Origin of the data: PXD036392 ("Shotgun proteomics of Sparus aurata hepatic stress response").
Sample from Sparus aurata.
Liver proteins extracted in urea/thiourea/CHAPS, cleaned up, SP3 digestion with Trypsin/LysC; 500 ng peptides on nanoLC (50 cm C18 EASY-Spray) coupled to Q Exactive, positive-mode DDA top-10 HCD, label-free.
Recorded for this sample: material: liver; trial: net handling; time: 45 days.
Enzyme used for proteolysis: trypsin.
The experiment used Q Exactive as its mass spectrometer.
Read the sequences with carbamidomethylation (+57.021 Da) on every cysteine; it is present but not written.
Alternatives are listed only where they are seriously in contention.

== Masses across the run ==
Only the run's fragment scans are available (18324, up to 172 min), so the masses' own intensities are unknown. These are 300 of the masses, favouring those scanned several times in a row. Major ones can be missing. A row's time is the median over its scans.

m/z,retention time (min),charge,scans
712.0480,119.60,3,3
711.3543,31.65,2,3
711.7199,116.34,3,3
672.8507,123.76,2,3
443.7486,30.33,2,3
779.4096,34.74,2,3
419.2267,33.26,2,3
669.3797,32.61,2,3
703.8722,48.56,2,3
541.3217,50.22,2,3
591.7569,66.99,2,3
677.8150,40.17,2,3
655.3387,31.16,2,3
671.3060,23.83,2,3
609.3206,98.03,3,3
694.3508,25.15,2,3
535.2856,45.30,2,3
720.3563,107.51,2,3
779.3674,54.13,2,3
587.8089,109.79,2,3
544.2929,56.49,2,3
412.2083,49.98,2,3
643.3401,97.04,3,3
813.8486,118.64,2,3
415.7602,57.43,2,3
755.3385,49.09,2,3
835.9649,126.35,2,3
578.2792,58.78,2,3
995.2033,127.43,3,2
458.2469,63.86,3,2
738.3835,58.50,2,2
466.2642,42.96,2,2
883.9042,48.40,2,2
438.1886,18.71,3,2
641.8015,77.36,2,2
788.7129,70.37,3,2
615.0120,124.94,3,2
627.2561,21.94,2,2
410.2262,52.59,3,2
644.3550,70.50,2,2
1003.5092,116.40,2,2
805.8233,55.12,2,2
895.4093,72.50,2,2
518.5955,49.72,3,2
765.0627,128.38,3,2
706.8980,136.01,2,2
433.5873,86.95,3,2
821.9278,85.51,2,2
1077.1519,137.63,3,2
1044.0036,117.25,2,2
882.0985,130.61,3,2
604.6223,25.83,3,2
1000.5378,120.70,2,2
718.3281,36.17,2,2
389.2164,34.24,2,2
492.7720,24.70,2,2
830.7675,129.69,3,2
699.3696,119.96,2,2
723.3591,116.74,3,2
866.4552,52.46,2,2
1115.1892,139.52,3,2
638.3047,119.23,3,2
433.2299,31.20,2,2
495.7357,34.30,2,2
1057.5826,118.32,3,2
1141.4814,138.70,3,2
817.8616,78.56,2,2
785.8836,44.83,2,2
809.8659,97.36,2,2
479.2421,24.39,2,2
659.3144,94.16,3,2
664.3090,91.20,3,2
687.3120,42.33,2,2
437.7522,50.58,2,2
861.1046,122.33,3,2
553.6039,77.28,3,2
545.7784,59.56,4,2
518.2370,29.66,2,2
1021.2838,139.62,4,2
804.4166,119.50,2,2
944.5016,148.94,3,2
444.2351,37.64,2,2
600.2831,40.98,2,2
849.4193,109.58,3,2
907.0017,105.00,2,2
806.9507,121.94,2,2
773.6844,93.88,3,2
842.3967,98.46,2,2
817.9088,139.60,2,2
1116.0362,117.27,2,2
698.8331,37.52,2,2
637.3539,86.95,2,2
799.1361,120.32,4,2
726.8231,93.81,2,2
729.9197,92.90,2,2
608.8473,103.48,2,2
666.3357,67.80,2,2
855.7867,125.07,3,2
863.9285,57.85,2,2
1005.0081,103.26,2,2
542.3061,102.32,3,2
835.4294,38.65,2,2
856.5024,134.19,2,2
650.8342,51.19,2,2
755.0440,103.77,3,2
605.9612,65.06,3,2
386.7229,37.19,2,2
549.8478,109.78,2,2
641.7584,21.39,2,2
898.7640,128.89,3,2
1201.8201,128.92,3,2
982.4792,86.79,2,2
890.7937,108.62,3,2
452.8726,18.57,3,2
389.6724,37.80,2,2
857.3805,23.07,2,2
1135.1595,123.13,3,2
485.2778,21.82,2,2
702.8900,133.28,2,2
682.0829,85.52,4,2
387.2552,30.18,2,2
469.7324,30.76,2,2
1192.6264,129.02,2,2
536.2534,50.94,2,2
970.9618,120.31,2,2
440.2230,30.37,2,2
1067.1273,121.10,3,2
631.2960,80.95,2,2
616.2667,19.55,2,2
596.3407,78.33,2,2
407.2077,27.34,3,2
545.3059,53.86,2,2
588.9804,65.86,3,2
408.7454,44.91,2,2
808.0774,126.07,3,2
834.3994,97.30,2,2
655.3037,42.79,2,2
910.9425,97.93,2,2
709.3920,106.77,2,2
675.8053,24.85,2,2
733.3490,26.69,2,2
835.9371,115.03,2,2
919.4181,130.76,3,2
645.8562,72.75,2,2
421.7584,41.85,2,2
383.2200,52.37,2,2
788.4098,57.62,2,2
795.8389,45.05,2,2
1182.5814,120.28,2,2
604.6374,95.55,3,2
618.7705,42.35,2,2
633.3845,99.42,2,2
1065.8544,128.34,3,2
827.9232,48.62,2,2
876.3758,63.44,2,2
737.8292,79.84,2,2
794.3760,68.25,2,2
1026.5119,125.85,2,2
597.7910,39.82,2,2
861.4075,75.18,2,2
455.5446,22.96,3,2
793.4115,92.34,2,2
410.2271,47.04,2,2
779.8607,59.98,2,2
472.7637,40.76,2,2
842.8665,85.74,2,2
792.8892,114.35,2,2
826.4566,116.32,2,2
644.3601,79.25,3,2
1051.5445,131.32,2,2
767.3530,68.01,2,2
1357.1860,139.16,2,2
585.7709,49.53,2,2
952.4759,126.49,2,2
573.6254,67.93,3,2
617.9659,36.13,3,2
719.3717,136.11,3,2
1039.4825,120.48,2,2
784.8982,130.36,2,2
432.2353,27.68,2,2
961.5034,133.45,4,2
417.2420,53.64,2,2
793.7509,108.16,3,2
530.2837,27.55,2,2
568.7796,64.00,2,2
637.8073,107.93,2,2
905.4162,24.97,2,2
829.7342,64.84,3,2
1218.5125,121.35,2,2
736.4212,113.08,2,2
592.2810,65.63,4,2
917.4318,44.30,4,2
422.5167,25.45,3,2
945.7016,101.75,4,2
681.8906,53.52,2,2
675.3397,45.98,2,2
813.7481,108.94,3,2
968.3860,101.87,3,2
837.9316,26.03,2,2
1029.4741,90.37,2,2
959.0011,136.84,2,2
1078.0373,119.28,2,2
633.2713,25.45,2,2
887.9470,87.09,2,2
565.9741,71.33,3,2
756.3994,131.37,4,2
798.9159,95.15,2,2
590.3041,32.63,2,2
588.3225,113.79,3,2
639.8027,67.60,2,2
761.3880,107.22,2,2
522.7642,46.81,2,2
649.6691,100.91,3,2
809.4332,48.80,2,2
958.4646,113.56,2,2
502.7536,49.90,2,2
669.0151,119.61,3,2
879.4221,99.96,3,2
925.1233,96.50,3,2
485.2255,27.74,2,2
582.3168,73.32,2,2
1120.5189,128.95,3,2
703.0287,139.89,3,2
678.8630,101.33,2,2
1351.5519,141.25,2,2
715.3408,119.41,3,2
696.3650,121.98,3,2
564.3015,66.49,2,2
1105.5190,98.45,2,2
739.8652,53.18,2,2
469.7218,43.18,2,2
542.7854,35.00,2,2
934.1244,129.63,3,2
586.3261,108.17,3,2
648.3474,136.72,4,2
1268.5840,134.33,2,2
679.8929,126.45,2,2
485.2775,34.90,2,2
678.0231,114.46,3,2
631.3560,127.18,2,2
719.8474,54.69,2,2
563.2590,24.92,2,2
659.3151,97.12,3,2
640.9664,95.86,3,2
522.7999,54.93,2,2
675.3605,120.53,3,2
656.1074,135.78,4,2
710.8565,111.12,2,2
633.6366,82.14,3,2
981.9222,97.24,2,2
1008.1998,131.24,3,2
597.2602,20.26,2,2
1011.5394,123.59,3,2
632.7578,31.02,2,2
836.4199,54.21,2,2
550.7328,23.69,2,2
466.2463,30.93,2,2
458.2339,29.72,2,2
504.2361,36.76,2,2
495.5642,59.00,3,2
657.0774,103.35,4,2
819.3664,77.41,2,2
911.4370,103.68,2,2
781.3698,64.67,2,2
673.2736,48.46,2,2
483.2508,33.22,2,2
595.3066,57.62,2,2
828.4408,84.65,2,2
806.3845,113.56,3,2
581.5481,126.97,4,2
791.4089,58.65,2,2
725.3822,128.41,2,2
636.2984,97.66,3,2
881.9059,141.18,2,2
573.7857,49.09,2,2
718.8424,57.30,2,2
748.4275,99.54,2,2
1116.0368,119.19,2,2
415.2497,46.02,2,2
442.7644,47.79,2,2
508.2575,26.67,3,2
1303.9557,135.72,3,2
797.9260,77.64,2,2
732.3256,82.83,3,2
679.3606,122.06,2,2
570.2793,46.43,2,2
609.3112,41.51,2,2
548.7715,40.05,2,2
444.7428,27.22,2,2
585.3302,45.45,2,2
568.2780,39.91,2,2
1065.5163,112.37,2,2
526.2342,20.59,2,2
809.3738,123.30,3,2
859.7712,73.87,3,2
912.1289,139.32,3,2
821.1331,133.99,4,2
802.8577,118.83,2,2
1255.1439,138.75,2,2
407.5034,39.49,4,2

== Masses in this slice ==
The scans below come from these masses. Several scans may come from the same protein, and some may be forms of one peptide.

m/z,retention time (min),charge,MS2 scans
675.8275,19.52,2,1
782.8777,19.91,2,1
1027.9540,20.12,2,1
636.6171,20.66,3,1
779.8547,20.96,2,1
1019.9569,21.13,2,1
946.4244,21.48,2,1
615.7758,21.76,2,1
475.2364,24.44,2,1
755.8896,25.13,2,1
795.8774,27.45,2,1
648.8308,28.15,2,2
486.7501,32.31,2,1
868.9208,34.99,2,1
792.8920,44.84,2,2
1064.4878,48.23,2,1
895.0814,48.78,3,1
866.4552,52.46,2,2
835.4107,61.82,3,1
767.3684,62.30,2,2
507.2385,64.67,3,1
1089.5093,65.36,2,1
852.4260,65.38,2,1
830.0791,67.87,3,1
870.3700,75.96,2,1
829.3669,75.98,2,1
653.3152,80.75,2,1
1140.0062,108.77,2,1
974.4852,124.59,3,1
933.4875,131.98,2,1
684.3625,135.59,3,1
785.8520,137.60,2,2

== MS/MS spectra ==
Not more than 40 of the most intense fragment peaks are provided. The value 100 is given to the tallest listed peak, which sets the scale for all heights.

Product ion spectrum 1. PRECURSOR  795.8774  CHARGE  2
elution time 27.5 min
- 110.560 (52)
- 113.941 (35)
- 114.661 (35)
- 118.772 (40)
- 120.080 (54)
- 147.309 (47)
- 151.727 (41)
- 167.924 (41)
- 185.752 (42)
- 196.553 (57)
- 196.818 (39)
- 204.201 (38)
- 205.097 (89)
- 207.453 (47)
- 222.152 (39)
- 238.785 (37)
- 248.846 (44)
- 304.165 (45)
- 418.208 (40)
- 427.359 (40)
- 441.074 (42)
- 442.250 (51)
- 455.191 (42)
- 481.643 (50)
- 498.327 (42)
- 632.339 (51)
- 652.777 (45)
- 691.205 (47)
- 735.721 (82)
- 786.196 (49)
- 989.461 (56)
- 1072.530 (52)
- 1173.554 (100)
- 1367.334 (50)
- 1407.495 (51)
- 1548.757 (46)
Assignments:
632.339	y5
989.461	y8 +NNE
1173.554	y10 +PS
205.097	b2 +FG
304.165	b3 +V
418.208	b4 +N
120.080	F immonium
Matches: {"FGVNPSNNETQQQK": "90%"}

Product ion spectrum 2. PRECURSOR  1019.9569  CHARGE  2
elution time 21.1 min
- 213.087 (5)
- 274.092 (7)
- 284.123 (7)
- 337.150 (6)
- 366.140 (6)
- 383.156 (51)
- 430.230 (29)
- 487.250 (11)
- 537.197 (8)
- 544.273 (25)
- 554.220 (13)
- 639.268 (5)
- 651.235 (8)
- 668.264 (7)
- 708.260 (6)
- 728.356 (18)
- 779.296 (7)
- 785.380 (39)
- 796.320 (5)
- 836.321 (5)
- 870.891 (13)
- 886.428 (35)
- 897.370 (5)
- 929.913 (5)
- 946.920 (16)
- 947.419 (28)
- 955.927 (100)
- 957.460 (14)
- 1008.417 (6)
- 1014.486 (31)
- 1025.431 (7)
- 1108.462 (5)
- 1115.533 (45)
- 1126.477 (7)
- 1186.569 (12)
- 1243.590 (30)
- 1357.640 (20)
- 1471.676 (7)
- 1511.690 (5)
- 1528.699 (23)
Assignments:
430.230	y4
487.250	y5 +G
544.273	y6 +G
728.356	y8 +PS
785.380	y9 +G
886.428	y10 +T
957.460	y11 +A
1014.486	y12 +G
1115.533	y13 +T
1186.569	y14 +A
1243.590	y15 +G
1357.640	y16 +N
1471.676	y17 +N
1528.699	y18 +G
870.891	y20²⁺ +PD
955.927	y22²⁺ +P[+15.9949]G
796.320	b9
1025.431	b12 +GAT
946.920	y22-H2O²⁺
947.419	y22-NH3²⁺
779.296	b9-NH3
836.321	b10-NH3
213.087	internal PD
284.123	internal PGE
383.156	internal P[+15.9949]GPD
554.220	internal P[+15.9949]GPDGN
Matches: {"GAP[+15.9949]GPDGNNGATGATGPSGGPGEK": "75%"}

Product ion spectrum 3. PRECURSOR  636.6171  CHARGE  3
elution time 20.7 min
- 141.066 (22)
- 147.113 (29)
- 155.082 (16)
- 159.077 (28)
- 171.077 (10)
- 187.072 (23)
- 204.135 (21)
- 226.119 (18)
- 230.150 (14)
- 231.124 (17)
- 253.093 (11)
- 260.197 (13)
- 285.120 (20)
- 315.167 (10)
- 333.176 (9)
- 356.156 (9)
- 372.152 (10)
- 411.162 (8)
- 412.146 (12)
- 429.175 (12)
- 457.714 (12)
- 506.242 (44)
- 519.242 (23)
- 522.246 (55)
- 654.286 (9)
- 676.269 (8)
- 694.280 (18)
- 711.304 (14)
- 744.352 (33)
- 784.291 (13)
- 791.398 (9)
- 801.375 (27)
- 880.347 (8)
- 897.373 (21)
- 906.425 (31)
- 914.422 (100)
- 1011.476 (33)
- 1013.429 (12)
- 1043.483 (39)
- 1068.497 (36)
Assignments:
147.113	y1 +K
204.135	y2 +G
333.176	y3 +E
519.242	y5 +GE
744.352	y7 +PQ
801.375	y8 +G
914.422	y9 +P[+15.9949]
457.714	y9²⁺
1011.476	y10 +P
506.242	y10²⁺
1068.497	y11 +G
187.072	b2 +GE
897.373	b10
315.167	y3-H2O
694.280	b8-H2O
880.347	b10-NH3
159.077	a2
155.082	internal GP
171.077	internal P[+15.9949]G
226.119	internal PQ
285.120	internal P[+15.9949]GN
356.156	internal NSGP
372.152	internal P[+15.9949]GNS
429.175	internal P[+15.9949]GNSG
Matches: {"GEP[+15.9949]GNSGPQGPP[+15.9949]GPQGEEGK": "65%", "GEPGNSGP[+15.9949]QGPP[+15.9949]GPQGEEGK": "5%"}

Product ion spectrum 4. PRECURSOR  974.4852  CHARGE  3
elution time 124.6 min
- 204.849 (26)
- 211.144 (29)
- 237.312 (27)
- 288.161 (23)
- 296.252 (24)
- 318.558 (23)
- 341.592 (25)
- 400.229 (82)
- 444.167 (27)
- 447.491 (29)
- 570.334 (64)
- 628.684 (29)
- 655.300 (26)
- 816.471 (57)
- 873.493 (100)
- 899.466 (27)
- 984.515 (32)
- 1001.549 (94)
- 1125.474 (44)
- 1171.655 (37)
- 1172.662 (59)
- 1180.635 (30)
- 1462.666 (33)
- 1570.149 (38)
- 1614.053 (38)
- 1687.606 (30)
Assignments:
400.229	y4
570.334	y6 +GL
816.471	y8 +FV
873.493	y9 +G
1001.549	y10 +Q
1171.655	y12 +GL
1125.474	b14
984.515	y10-NH3
211.144	internal PL
Matches: {"GSSGESGPPGPSGAP[+15.9949]GTSGPLGLQGFVGLPGAR": "30%"}

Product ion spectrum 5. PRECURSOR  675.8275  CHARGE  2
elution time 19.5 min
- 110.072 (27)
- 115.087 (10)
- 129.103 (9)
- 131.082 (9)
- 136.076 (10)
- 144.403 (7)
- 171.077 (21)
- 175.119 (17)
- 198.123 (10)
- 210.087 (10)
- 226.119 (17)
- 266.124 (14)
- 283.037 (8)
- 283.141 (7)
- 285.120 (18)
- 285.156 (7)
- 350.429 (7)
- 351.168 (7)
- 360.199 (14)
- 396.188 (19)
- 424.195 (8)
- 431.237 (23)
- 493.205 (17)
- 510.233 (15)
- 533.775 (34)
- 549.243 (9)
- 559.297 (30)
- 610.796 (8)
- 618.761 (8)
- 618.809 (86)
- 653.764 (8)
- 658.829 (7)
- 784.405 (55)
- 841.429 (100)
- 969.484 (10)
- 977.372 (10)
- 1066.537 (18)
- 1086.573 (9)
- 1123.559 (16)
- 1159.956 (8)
Assignments:
175.119	y1 +R
360.199	y3 +GQ
431.237	y4 +A
559.297	y6 +GA
784.405	y8 +PQ
841.429	y9 +G
969.484	y10 +Q
1066.537	y11 +P
533.775	y11²⁺
1123.559	y12 +G
618.809	y13²⁺ +P[+15.9949]
285.120	b4
510.233	b6 +PQ
210.087	b3-H2O
493.205	b6-NH3
549.243	b7-H2O
171.077	internal GP[+15.9949]
198.123	internal PQ-CO
226.119	internal PQ
283.141	internal GPQ
396.188	internal P[+15.9949]GPQ
Matches: {"GGP[+15.9949]GPQGPQGAAGQR": "90%"}

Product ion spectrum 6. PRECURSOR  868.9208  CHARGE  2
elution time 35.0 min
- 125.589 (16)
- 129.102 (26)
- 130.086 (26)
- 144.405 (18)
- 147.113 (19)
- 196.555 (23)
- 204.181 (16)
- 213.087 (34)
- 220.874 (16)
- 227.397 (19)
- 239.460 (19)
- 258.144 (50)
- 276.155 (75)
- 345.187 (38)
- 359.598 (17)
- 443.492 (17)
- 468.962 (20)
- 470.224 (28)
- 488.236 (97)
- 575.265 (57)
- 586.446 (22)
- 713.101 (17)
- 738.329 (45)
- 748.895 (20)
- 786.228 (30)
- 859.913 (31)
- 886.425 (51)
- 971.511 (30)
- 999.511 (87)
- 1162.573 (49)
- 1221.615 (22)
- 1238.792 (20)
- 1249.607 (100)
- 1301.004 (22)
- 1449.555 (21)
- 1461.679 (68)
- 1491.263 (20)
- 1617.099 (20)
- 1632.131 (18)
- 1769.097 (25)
Assignments:
147.113	y1 +K
276.155	y2 +E
488.236	y4 +PD
575.265	y5 +S
738.329	y6 +Y
345.187	b3 +TSR
886.425	b8
999.511	b9 +I
1162.573	b10 +Y
1249.607	b11 +S
1461.679	b13 +PD
129.102	y1-H2O
130.086	y1-NH3
258.144	y2-H2O
470.224	y4-H2O
971.511	a9
1221.615	a11
859.913	precursor-H2O²⁺
213.087	internal PD
Matches: {"TSRPESEVIYSPDEK": "99%"}

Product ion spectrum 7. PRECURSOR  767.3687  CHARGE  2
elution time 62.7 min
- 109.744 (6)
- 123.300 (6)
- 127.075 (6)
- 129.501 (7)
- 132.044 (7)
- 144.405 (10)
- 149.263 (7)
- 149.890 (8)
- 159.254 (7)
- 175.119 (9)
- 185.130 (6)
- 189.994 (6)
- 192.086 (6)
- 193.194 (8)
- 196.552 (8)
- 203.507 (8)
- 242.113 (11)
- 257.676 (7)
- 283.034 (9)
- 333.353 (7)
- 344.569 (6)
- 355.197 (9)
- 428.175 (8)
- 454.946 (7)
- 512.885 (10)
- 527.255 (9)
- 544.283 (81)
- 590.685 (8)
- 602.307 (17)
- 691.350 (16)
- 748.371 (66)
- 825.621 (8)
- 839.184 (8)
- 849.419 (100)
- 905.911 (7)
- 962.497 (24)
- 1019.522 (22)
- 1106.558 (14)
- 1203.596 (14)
Assignments:
175.119	y1 +R
544.283	y6
691.350	y7 +F
748.371	y8 +G
849.419	y9 +T
962.497	y10 +L
1019.522	y11 +G
1106.558	y12 +S
1203.596	y13 +P
602.307	y13²⁺
428.175	b5
527.255	y6-NH3
242.113	internal GPS
355.197	internal PSGL
Matches: {"GDTGPSGLTGFP[+15.9949]GAAGR": "70%"}

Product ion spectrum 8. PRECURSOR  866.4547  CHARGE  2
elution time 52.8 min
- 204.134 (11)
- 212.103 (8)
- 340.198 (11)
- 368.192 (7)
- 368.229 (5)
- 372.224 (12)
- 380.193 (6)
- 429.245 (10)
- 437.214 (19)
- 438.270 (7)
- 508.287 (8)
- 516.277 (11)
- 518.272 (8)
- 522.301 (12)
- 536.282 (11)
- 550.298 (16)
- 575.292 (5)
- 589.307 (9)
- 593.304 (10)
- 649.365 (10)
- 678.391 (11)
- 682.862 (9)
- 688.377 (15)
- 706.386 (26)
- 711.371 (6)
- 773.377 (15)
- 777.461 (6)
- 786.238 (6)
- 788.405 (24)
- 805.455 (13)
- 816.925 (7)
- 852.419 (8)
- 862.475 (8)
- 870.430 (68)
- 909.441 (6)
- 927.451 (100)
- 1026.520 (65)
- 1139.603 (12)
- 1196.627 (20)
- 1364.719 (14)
Assignments:
204.134	y2 +GK
372.224	y4 +PA
429.245	y5 +G
516.277	y6 +S
773.377	y9 +P[+15.9949]GS
870.430	y10 +P
927.451	y11 +G
1026.520	y12 +V
1139.603	y13 +I
1196.627	y14 +G
1364.719	y16 +PA
682.862	y16²⁺
711.371	y17²⁺ +G
788.405	y19²⁺ +PG
816.925	y20²⁺ +G
368.192	b5
536.282	b7 +PA
593.304	b8 +G
706.386	b9 +I
805.455	b10 +V
862.475	b11 +G
852.419	y10-H2O
909.441	y11-H2O
518.272	b7-H2O
575.292	b8-H2O
688.377	b9-H2O
340.198	a5
508.287	a7
678.391	a9
777.461	a10
212.103	internal GPG
380.193	internal PGGPA
437.214	internal PGGPAG
438.270	internal PAGIV
Matches: {"VGPGGPAGIVGPP[+15.9949]GSSGPAGK": "70%"}

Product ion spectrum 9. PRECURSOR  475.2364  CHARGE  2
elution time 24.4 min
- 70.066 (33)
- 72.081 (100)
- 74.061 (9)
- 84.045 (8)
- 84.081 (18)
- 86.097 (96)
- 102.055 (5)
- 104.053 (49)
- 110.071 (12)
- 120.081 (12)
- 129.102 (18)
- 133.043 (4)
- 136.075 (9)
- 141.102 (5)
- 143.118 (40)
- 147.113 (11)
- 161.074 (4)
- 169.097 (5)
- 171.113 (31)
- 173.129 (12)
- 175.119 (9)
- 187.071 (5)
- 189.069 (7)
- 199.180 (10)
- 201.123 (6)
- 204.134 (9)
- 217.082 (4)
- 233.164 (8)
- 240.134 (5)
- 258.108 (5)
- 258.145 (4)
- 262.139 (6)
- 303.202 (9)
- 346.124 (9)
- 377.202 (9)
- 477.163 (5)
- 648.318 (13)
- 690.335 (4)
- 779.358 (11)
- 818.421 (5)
Assignments:
147.113	y1 +K
204.134	y2 +G
303.202	y3 +V
648.318	y6 +SEE
779.358	y7 +M
171.113	b2 +VA
129.102	y1-H2O
143.118	a2
217.082	internal SE
346.124	internal SEE
477.163	internal MSEE
72.081	V immonium
84.045	E-H2O immonium
84.081	K-NH3 immonium
102.055	E immonium
104.053	M immonium
Matches: {"VAMSEEVGK": "99%"}

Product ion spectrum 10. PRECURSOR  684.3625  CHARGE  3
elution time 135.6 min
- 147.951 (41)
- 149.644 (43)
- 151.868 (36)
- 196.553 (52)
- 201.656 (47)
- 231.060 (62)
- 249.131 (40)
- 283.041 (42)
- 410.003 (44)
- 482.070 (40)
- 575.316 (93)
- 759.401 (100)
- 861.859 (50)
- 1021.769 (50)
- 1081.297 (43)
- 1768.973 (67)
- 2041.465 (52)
Assignments:
575.316	y5
759.401	y7 +PS
231.060	b2 +DD
Matches: {"DDAAPADLSPILLPSPPAYK": "60%"}

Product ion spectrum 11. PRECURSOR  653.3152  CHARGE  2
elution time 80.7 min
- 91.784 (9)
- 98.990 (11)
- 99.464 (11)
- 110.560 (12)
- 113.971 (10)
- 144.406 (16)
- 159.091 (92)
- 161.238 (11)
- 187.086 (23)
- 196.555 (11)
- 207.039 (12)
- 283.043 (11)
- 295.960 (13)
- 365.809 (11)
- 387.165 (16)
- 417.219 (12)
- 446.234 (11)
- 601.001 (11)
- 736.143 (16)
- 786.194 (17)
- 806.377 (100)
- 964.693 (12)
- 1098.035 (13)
Assignments:
417.219	y4
806.377	y7 +PYE
387.165	b3 +EAW
159.091	W immonium
Matches: {"EAWLPYEAGNR": "90%"}

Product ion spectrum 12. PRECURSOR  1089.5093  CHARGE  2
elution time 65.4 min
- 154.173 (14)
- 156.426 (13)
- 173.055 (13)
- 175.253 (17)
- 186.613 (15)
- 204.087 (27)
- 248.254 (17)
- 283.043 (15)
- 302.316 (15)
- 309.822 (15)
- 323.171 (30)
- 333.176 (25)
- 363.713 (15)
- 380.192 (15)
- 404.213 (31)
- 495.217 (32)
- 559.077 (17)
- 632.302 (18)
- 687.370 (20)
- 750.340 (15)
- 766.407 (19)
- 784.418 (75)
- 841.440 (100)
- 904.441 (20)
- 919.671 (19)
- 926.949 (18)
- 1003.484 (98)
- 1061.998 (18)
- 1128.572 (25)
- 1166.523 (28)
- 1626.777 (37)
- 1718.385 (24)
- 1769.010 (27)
Assignments:
333.176	y3 +GEK
404.213	y4 +A
687.370	y7 +P[+15.9949]GL
784.418	y8 +P
841.440	y9 +G
1128.572	y12 +GMV
1626.777	y17
1003.484	y22²⁺
173.055	b2 +GD
495.217	b6
766.407	y8-H2O
323.171	internal PGPA
380.192	internal PGPAG
Matches: {"GDPGPAGPSGEQGMVGPP[+15.9949]GLAGEK": "90%"}

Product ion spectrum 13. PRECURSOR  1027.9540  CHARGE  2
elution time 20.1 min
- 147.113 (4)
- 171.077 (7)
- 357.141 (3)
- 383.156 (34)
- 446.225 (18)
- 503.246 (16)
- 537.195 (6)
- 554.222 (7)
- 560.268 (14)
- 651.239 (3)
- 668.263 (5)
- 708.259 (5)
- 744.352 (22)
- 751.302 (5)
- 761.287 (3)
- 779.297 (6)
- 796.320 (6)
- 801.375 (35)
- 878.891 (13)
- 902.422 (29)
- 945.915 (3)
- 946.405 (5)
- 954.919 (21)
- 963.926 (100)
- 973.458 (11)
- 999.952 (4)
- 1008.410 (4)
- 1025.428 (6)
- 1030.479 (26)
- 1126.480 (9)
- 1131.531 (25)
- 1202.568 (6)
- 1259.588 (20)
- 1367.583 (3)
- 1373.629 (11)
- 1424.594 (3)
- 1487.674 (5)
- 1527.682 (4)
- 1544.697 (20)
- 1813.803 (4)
Assignments:
147.113	y1 +K
446.225	y4 +P[+15.9949]GE
503.246	y5 +G
560.268	y6 +G
744.352	y8 +PS
801.375	y9 +G
902.422	y10 +T
973.458	y11 +A
1030.479	y12 +G
1131.531	y13 +T
1202.568	y14 +A
1259.588	y15 +G
1373.629	y16 +N
1487.674	y17 +N
1544.697	y18 +G
878.891	y20²⁺ +PD
1813.803	y21 +G
963.926	y22²⁺ +P[+15.9949]
796.320	b9
1025.428	b12 +GAT
954.919	y22-H2O²⁺
779.297	b9-NH3
1008.410	b12-NH3
171.077	internal P[+15.9949]G
357.141	internal GP[+15.9949]GE
383.156	internal P[+15.9949]GPD
554.222	internal P[+15.9949]GPDGN
Matches: {"GAP[+15.9949]GPDGNNGATGATGPSGGP[+15.9949]GEK": "75%"}

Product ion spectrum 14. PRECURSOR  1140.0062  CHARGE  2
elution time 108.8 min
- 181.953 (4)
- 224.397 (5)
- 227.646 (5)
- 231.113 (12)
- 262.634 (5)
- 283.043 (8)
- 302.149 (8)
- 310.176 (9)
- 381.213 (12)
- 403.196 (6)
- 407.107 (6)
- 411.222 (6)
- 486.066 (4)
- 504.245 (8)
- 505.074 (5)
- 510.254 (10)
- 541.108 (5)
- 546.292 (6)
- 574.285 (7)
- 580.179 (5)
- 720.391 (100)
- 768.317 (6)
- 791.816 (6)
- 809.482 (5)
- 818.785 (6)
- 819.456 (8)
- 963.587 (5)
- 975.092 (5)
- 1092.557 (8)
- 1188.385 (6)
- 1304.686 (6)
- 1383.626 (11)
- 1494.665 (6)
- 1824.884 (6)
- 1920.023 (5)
Assignments:
310.176	y2 +YK
381.213	y3 +A
510.254	y4 +E
720.391	y6 +PL
819.456	y7 +V
1092.557	y10 +DSA
1383.626	y12 +CM
768.317	b7
1494.665	y13-NH3
231.113	b2-H2O
302.149	b3-H2O
403.196	b4-H2O
504.245	b5-H2O
407.107	internal CMD
411.222	internal PLEA
574.285	internal PLEAY
Matches: {"FTATTMDQCMDSAVPLEAYK": "90%"}

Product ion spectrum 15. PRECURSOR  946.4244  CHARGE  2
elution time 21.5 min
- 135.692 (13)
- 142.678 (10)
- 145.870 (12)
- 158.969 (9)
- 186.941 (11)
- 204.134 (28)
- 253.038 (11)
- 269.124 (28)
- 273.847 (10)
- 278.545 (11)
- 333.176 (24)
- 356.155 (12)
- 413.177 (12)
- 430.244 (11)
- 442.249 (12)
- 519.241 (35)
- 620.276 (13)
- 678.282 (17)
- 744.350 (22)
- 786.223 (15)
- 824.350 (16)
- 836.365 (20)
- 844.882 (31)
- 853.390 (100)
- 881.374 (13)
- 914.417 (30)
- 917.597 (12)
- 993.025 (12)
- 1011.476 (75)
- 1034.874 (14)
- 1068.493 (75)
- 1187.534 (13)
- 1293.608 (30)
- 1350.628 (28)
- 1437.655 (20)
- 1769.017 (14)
Assignments:
204.134	y2 +GK
333.176	y3 +E
519.241	y5 +GE
744.350	y7 +PQ
914.417	y9 +P[+15.9949]G
1011.476	y10 +P
1068.493	y11 +G
1293.608	y13 +PQ
1350.628	y14 +G
1437.655	y15 +S
853.390	y18²⁺ +PGN
824.350	b9
881.374	b10 +G
844.882	y18-NH3²⁺
678.282	b8-H2O
269.124	internal PGN
356.155	internal PGNS
413.177	internal PGNSG
Matches: {"GEPGNSGPQGPP[+15.9949]GPQGEEGK": "75%"}

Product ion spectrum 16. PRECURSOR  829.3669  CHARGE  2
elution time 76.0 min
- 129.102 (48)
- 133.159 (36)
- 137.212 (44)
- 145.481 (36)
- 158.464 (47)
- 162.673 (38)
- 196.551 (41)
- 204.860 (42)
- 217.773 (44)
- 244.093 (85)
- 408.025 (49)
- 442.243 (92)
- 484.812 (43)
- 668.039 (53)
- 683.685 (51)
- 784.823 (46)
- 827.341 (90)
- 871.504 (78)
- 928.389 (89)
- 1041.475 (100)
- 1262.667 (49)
Assignments:
827.341	y7
928.389	y8 +T
1041.475	y9 +L
129.102	y1-H2O
Matches: {"EMNEILTYEGDDTK": "60%"}

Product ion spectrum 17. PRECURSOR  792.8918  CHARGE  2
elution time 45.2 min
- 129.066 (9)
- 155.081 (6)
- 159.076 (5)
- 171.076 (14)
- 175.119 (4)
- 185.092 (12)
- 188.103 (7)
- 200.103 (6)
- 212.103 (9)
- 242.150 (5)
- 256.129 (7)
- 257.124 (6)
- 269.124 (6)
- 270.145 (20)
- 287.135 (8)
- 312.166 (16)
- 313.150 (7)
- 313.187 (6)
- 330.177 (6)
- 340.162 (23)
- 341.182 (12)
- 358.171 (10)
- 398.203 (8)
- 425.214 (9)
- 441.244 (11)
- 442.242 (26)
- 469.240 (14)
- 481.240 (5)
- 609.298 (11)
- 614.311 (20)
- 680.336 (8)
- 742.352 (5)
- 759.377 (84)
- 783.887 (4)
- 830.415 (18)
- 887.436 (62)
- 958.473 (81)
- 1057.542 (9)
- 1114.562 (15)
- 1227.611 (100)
Assignments:
175.119	y1 +R
442.242	y4 +P[+15.9949]GP
759.377	y7 +P[+15.9949]GF
830.415	y8 +A
887.436	y9 +G
958.473	y10 +A
1057.542	y11 +V
1114.562	y12 +G
1227.611	y13 +P[+15.9949]
614.311	y13²⁺
129.066	b2 +GA
200.103	b3 +A
257.124	b4 +G
358.171	b5 +T
312.166	y3-NH3
425.214	y4-NH3
742.352	y7-NH3
340.162	b5-H2O
609.298	b8-H2O
680.336	b9-H2O
330.177	a5
783.887	precursor-H2O²⁺
155.081	internal GP
159.076	internal GT
171.076	internal P[+15.9949]G
185.092	internal AP[+15.9949]
270.145	internal P[+15.9949]GV
313.150	internal AGAP[+15.9949]
341.182	internal P[+15.9949]GVA
398.203	internal P[+15.9949]GVAG
469.240	internal P[+15.9949]GVAGA
Matches: {"GAAGTP[+15.9949]GVAGAP[+15.9949]GFP[+15.9949]GPR": "70%"}

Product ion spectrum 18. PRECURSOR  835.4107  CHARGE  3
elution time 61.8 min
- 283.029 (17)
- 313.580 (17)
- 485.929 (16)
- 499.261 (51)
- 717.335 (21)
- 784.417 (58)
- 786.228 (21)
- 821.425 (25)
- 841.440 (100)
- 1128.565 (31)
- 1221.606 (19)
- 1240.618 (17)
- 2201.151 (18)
Compared with scan 12, this peptide measures about 326.21 Da heavier. Shared peaks include that scan's y8, y9 and y12. Moved by the same mass: scan 12's b2 to 499.261 (b5 here), b6 to 821.425 (b9 here).
Assignments:
784.417	y8
841.440	y9 +G
1128.565	y12 +GMV
499.261	b5
821.425	b9
717.335	b16²⁺
Matches: {"GLRGDPGPAGPSGEQGMVGPP[+15.9949]GLAGEK": "55%"}

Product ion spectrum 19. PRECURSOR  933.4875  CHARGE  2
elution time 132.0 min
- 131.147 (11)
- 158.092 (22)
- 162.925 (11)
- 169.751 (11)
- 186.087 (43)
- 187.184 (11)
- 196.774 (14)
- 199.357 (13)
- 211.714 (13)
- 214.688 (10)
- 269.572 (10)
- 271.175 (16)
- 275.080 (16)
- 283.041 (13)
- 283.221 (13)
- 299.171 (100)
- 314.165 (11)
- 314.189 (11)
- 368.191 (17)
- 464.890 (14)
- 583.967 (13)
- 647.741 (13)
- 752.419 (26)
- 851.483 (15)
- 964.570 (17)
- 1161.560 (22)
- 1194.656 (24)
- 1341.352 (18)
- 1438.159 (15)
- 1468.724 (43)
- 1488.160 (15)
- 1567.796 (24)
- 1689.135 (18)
Assignments:
752.419	y6
851.483	y7 +V
964.570	y8 +L
1194.656	y10 +TE
1468.724	y12 +NC
1567.796	y13 +V
186.087	b2 +NA
299.171	b3 +L
158.092	a2
271.175	a3
275.080	internal NC
Matches: {"NALVNCTELVTYDLIK": "90%"}

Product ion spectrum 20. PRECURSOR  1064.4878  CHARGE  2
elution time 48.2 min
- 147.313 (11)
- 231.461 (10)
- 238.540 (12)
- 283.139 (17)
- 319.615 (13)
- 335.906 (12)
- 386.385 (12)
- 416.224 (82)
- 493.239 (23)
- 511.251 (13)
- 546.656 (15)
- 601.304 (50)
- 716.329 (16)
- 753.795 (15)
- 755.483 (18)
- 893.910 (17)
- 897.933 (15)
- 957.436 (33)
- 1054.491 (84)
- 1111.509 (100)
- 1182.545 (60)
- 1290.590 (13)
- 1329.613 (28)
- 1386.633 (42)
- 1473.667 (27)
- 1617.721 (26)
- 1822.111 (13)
Assignments:
416.224	y4
601.304	y6 +GQ
716.329	y7 +D
957.436	y10 +P[+15.9949]GA
1054.491	y11 +P
1111.509	y12 +G
1182.545	y13 +A
1329.613	y14 +F
1386.633	y15 +G
1473.667	y16 +S
1617.721	y18 +GS
511.251	b6
493.239	b6-H2O
283.139	internal GPAG
Matches: {"GEVGPAGSSGFAGPP[+15.9949]GADGQP[+15.9949]GAR": "40%"}

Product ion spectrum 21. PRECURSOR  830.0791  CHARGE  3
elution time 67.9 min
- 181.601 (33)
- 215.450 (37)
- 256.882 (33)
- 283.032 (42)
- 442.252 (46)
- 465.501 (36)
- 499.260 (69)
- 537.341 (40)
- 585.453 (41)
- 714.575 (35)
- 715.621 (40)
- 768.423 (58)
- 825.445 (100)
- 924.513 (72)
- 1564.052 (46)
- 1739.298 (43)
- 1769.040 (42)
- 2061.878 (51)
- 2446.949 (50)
Assignments:
768.423	y8
825.445	y9 +G
924.513	y10 +V
499.260	b5
Matches: {"GLRGDPGPAGPSGEQGMVGPPGLAGEK": "60%"}

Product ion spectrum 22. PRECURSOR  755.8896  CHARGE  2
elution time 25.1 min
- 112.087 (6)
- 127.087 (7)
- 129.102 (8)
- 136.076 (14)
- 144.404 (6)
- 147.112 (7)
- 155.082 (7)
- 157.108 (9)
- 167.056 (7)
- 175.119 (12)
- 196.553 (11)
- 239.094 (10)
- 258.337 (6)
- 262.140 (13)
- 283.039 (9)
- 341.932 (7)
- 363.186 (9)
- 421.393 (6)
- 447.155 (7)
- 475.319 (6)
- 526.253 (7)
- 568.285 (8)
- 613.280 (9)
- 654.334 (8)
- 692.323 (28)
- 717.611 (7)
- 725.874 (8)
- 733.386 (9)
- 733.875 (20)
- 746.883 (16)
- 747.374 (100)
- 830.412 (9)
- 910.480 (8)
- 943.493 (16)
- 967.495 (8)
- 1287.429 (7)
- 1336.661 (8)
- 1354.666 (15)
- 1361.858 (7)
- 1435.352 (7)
Assignments:
175.119	y1 +R
830.412	y9
943.493	y10 +L
1354.666	y15
568.285	b6
910.480	b10
967.495	b11 +G
1336.661	b15
157.108	y1-H2O
746.883	precursor-H2O²⁺
747.374	precursor-NH3²⁺
127.087	internal GP-CO
155.082	internal GP
112.087	R-NH3 immonium
Matches: {"RGPAGELGATGPTGNR": "90%"}

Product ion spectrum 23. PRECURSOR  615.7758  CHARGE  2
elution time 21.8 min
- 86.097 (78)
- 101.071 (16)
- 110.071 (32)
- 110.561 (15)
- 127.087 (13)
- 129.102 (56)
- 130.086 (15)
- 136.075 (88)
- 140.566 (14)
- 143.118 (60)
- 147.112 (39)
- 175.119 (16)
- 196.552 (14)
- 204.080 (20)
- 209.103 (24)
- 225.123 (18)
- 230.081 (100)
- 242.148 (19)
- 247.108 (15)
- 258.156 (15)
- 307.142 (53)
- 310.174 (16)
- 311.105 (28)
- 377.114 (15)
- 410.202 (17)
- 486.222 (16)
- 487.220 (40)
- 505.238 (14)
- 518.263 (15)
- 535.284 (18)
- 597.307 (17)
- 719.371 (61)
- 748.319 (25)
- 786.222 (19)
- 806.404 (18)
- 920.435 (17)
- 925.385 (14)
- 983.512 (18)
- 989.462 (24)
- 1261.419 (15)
Assignments:
147.112	y1 +K
310.174	y2 +Y
719.371	y6
806.404	y7 +S
311.105	b2 +YM[+15.9949]
129.102	y1-H2O
130.086	y1-NH3
247.108	b2-CH4SO
410.202	internal PPSQ
101.071	Q immonium
136.075	Y immonium
Matches: {"YM[+15.9949]NSPPSQYK": "98%"}

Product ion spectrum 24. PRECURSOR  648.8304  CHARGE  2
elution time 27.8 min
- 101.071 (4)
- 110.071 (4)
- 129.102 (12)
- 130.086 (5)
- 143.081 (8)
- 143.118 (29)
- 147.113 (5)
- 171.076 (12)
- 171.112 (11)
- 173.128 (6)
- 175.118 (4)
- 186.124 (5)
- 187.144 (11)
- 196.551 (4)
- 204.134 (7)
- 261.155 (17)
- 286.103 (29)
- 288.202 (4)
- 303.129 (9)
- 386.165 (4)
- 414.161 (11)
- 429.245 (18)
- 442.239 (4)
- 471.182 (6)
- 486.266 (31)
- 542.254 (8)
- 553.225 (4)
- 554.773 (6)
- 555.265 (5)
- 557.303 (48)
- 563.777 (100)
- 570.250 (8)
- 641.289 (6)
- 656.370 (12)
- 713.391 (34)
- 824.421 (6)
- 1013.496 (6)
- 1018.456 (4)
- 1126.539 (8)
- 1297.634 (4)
Assignments:
147.113	y1 +K
204.134	y2 +G
261.155	y3 +G
429.245	y5 +PA
486.266	y6 +G
557.303	y7 +A
656.370	y8 +V
713.391	y9 +G
1013.496	y12 +GDQ
1126.539	y13 +P[+15.9949]
563.777	y13²⁺
171.112	b2 +GI
641.289	b7
129.102	y1-H2O
130.086	y1-NH3
186.124	y2-H2O
824.421	y10-NH3
554.773	y13-H2O²⁺
555.265	y13-NH3²⁺
143.118	a2
143.081	internal P[+15.9949]G-CO
171.076	internal P[+15.9949]G
286.103	internal P[+15.9949]GD
414.161	internal P[+15.9949]GDQ
471.182	internal P[+15.9949]GDQG
570.250	internal P[+15.9949]GDQGV
101.071	Q immonium
Matches: {"GIP[+15.9949]GDQGVAGPAGGK": "90%"}

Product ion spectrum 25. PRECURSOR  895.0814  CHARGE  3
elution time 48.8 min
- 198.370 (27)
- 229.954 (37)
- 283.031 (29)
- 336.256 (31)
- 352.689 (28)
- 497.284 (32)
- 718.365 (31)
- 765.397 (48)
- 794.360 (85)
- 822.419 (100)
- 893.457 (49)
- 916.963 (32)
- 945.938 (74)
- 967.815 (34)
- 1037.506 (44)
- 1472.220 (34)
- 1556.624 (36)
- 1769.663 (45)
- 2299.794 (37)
Assignments:
497.284	y5
765.397	y8 +PNG
822.419	y9 +G
893.457	y10 +A
1037.506	y12 +GS
794.360	b8
Matches: {"GHPGLQGM[+15.9949]PGPSGPSGDTGSAGPNGPAGPR": "60%"}

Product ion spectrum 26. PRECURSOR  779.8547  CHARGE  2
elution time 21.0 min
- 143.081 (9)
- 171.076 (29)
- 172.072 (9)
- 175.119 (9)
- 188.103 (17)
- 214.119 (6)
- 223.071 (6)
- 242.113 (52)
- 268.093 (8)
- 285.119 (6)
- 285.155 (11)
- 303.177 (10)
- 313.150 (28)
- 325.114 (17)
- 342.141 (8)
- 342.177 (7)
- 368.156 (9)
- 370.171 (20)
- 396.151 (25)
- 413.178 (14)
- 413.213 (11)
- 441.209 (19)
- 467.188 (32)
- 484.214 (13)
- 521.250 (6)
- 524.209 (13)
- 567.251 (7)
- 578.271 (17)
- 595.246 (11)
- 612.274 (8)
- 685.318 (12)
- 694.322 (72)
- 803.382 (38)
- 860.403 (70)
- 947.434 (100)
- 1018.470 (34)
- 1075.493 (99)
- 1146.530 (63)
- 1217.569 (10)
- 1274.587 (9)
Assignments:
175.119	y1 +R
303.177	y3 +GA
521.250	y5 +SM
578.271	y6 +G
803.382	y8 +PQ
860.403	y9 +G
947.434	y10 +S
1018.470	y11 +A
1075.493	y12 +G
1146.530	y13 +A
1217.569	y14 +A
1274.587	y15 +G
694.322	y16²⁺ +P[+15.9949]
172.072	b2 +GN
285.119	b3 +P[+15.9949]
342.141	b4 +G
413.178	b5 +A
484.214	b6 +A
612.274	b8 +GA
685.318	y16-H2O²⁺
268.093	b3-NH3
325.114	b4-NH3
396.151	b5-NH3
467.188	b6-NH3
524.209	b7-NH3
595.246	b8-NH3
143.081	internal AA
171.076	internal P[+15.9949]G
242.113	internal P[+15.9949]GA
313.150	internal P[+15.9949]GAA
370.171	internal SGPQ
441.209	internal P[+15.9949]GAAGA
Matches: {"GNP[+15.9949]GAAGASGPQGSMGAR": "95%"}

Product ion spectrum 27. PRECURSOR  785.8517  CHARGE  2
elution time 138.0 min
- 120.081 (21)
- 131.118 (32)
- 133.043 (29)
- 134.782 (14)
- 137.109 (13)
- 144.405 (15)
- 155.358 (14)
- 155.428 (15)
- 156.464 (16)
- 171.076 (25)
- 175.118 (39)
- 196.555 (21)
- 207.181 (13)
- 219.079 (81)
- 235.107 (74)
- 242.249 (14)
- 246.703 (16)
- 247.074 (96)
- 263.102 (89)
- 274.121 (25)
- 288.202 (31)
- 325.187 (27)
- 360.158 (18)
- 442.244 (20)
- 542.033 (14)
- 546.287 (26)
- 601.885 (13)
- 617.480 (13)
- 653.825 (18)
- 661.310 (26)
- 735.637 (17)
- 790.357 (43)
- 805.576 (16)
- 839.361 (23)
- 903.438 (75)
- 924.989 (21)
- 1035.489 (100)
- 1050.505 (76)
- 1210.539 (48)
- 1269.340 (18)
Assignments:
175.118	y1 +R
288.202	y2 +I
546.287	y4 +EE
661.310	y5 +D
790.357	y6 +E
903.438	y7 +I
1050.505	y8 +F
1210.539	y9 +C
247.074	b2 +DM
360.158	b3 +L
219.079	a2
274.121	internal LC
120.081	F immonium
133.043	C(cam) immonium
Matches: {"DMLCFIEDEEIR isolated at M+1": "99%"}

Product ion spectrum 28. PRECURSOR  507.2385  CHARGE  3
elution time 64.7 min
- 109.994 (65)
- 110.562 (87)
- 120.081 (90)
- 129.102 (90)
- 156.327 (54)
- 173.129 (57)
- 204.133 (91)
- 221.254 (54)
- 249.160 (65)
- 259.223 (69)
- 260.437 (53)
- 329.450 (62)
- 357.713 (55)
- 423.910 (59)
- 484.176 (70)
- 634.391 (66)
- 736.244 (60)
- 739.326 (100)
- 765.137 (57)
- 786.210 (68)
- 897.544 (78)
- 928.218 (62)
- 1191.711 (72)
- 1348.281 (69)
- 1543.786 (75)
Assignments:
204.133	y2 +GK
739.326	y7
484.176	b5
129.102	y1-H2O
120.081	F immonium
Matches: {"SHDGSLLASADDFGK": "60%"}

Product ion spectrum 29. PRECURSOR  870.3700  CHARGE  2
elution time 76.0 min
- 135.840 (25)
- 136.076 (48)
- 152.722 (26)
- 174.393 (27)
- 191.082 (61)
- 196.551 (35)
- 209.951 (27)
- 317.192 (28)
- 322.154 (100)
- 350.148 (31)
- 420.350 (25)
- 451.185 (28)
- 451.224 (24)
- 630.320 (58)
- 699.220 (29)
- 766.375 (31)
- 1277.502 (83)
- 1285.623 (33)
Assignments:
317.192	y3 +AAR
630.320	y6 +TPD
1277.502	y12
350.148	b2 +YW
322.154	a2
136.076	Y immonium
Matches: {"YWLGCEGEDTPDAAR": "90%"}

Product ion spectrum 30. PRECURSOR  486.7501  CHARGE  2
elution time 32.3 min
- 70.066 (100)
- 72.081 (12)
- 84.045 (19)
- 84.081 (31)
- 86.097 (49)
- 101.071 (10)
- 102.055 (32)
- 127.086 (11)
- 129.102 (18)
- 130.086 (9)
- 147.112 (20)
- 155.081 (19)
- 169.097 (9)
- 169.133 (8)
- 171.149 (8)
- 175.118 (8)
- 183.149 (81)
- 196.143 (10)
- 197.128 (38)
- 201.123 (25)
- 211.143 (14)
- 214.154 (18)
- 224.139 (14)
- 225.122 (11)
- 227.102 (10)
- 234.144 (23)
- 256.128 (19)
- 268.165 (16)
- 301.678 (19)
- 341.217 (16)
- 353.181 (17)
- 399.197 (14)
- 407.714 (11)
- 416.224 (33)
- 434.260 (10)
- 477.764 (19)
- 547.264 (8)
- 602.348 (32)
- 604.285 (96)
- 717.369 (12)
Assignments:
175.118	y1 +R
416.224	y4 +P[+15.9949]GA
547.264	y5 +M
604.285	y6 +G
717.369	y7 +I
407.714	y8²⁺ +P
256.128	b3 +TGP
399.197	y4-NH3
268.165	internal GPI
70.066	P immonium
86.097	L/I immonium
Matches: {"TGPIGMP[+15.9949]GAR": "70%", "TGPIGM[+15.9949]PGAR": "25%"}

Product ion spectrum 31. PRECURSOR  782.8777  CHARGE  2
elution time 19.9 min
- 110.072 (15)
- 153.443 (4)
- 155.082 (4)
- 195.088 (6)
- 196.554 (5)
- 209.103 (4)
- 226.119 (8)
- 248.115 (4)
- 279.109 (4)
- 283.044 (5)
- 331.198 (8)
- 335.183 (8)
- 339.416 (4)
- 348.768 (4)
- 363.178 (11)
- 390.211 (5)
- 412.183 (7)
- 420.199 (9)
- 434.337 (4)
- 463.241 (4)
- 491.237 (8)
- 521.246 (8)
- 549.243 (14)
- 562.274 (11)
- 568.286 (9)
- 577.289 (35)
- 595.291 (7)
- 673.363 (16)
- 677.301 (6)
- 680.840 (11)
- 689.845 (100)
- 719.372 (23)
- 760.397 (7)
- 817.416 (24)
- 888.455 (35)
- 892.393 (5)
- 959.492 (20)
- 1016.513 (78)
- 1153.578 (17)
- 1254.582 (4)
Assignments:
390.211	y4
673.363	y7 +P[+15.9949]GL
760.397	y8 +S
817.416	y9 +G
888.455	y10 +A
959.492	y11 +A
1016.513	y12 +G
1153.578	y13 +H
577.289	y13²⁺
689.845	y16²⁺ +PGA
412.183	b5
549.243	b6 +H
677.301	b8 +GA
892.393	b11 +AGS
568.286	y13-H2O²⁺
680.840	y16-H2O²⁺
521.246	a6
155.082	internal PG
195.088	internal HG
209.103	internal AH
226.119	internal PGA
363.178	internal PGAH
420.199	internal PGAHG
491.237	internal PGAHGA
110.072	H immonium
Matches: {"GEPGAHGAAGSP[+15.9949]GLAGSR": "70%"}

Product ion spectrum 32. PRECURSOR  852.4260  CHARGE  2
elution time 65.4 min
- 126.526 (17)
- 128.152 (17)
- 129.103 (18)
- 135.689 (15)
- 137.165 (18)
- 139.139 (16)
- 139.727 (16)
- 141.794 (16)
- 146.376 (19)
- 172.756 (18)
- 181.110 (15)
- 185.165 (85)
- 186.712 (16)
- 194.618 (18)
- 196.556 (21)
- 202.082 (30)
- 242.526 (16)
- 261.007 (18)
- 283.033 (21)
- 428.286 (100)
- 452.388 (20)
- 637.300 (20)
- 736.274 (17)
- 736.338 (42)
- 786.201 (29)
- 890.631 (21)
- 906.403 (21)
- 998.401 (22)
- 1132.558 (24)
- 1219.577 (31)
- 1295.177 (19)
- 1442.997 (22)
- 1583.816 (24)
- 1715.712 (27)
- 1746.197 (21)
Assignments: none
Matches: unknown

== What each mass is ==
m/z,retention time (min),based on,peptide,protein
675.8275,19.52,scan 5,GGP[+15.9949]GPQGPQGAAGQR,COL1A2
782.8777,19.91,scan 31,GEPGAHGAAGSP[+15.9949]GLAGSR (uncertain),"COL1A2, if the peptide is right"
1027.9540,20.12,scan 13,GAP[+15.9949]GPDGNNGATGATGPSGGP[+15.9949]GEK (uncertain),"COL1A2, if the peptide is right"
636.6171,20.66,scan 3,GEP[+15.9949]GNSGPQGPP[+15.9949]GPQGEEGK (uncertain),"COL1A2, if the peptide is right"
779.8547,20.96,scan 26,GNP[+15.9949]GAAGASGPQGSMGAR,COL1A2
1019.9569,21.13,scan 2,GAP[+15.9949]GPDGNNGATGATGPSGGPGEK (uncertain),"COL1A2, if the peptide is right"
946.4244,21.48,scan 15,GEPGNSGPQGPP[+15.9949]GPQGEEGK (uncertain),"COL1A2, if the peptide is right"
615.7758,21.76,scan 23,YM[+15.9949]NSPPSQYK,UCP1
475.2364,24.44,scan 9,VAMSEEVGK,PLPBP
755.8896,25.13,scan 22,RGPAGELGATGPTGNR,COL1A2
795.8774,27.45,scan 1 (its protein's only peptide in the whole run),FGVNPSNNETQQQK,nr3c1 (rests on one peptide)
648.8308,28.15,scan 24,GIP[+15.9949]GDQGVAGPAGGK,COL1A2
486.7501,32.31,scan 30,TGPIGMP[+15.9949]GAR (site uncertain),COL1A2
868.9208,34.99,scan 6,TSRPESEVIYSPDEK,TKTL2
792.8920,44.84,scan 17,GAAGTP[+15.9949]GVAGAP[+15.9949]GFP[+15.9949]GPR (uncertain),"COL1A2, if the peptide is right"
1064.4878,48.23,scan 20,GEVGPAGSSGFAGPP[+15.9949]GADGQP[+15.9949]GAR (only a guess),"COL1A2, if the peptide is right"
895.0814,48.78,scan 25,GHPGLQGM[+15.9949]PGPSGPSGDTGSAGPNGPAGPR (uncertain),"COL1A2, if the peptide is right"
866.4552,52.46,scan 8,VGPGGPAGIVGPP[+15.9949]GSSGPAGK (uncertain),"COL1A2, if the peptide is right"
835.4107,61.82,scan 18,GLRGDPGPAGPSGEQGMVGPP[+15.9949]GLAGEK (uncertain),"COL1A2, if the peptide is right"
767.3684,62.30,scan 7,GDTGPSGLTGFP[+15.9949]GAAGR (uncertain),"COL1A2, if the peptide is right"
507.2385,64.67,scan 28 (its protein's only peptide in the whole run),SHDGSLLASADDFGK (uncertain),"EML2, if the peptide is right (rests on one peptide)"
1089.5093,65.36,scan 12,GDPGPAGPSGEQGMVGPP[+15.9949]GLAGEK,COL1A2
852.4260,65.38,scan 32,no label,-
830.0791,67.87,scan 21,GLRGDPGPAGPSGEQGMVGPPGLAGEK (uncertain),"COL1A2, if the peptide is right"
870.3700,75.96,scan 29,YWLGCEGEDTPDAAR,VTN
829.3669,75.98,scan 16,EMNEILTYEGDDTK (uncertain),"DSP, if the peptide is right"
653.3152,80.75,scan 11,EAWLPYEAGNR,DSP
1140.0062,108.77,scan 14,FTATTMDQCMDSAVPLEAYK,ACOX3
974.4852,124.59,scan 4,GSSGESGPPGPSGAP[+15.9949]GTSGPLGLQGFVGLPGAR (only a guess),"COL1A2, if the peptide is right"
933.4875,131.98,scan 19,NALVNCTELVTYDLIK,UCP1
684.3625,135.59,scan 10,DDAAPADLSPILLPSPPAYK (uncertain),"TKTL2, if the peptide is right"
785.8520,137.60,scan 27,DMLCFIEDEEIR isolated at M+1,ACOX3

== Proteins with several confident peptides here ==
- Scans 5, 12, 22, 24, 26 and 30: 6 peptides of Collagen, type I, alpha 2 (COL1A2, A0A671TPX8). These scans cover residues 319-333, 372-387, 405-414, 565-579, 583-600 and 814-837 of its 1352 residues. Scans 2, 3, 4, 7, 8, 13, 15, 17, 18, 20, 21, 25 and 31 may belong here too.
- Scans 14 and 27: 2 peptides of Acyl-coenzyme A oxidase (ACOX3, A0A671WKM5). These scans cover residues 40-51 and 507-526 of its 707 residues.
- Scans 19 and 23: 2 peptides of Dicarboxylate carrier UCP2 (UCP1, A0A671VW90). These scans cover residues 183-198 and 239-248 of its 306 residues.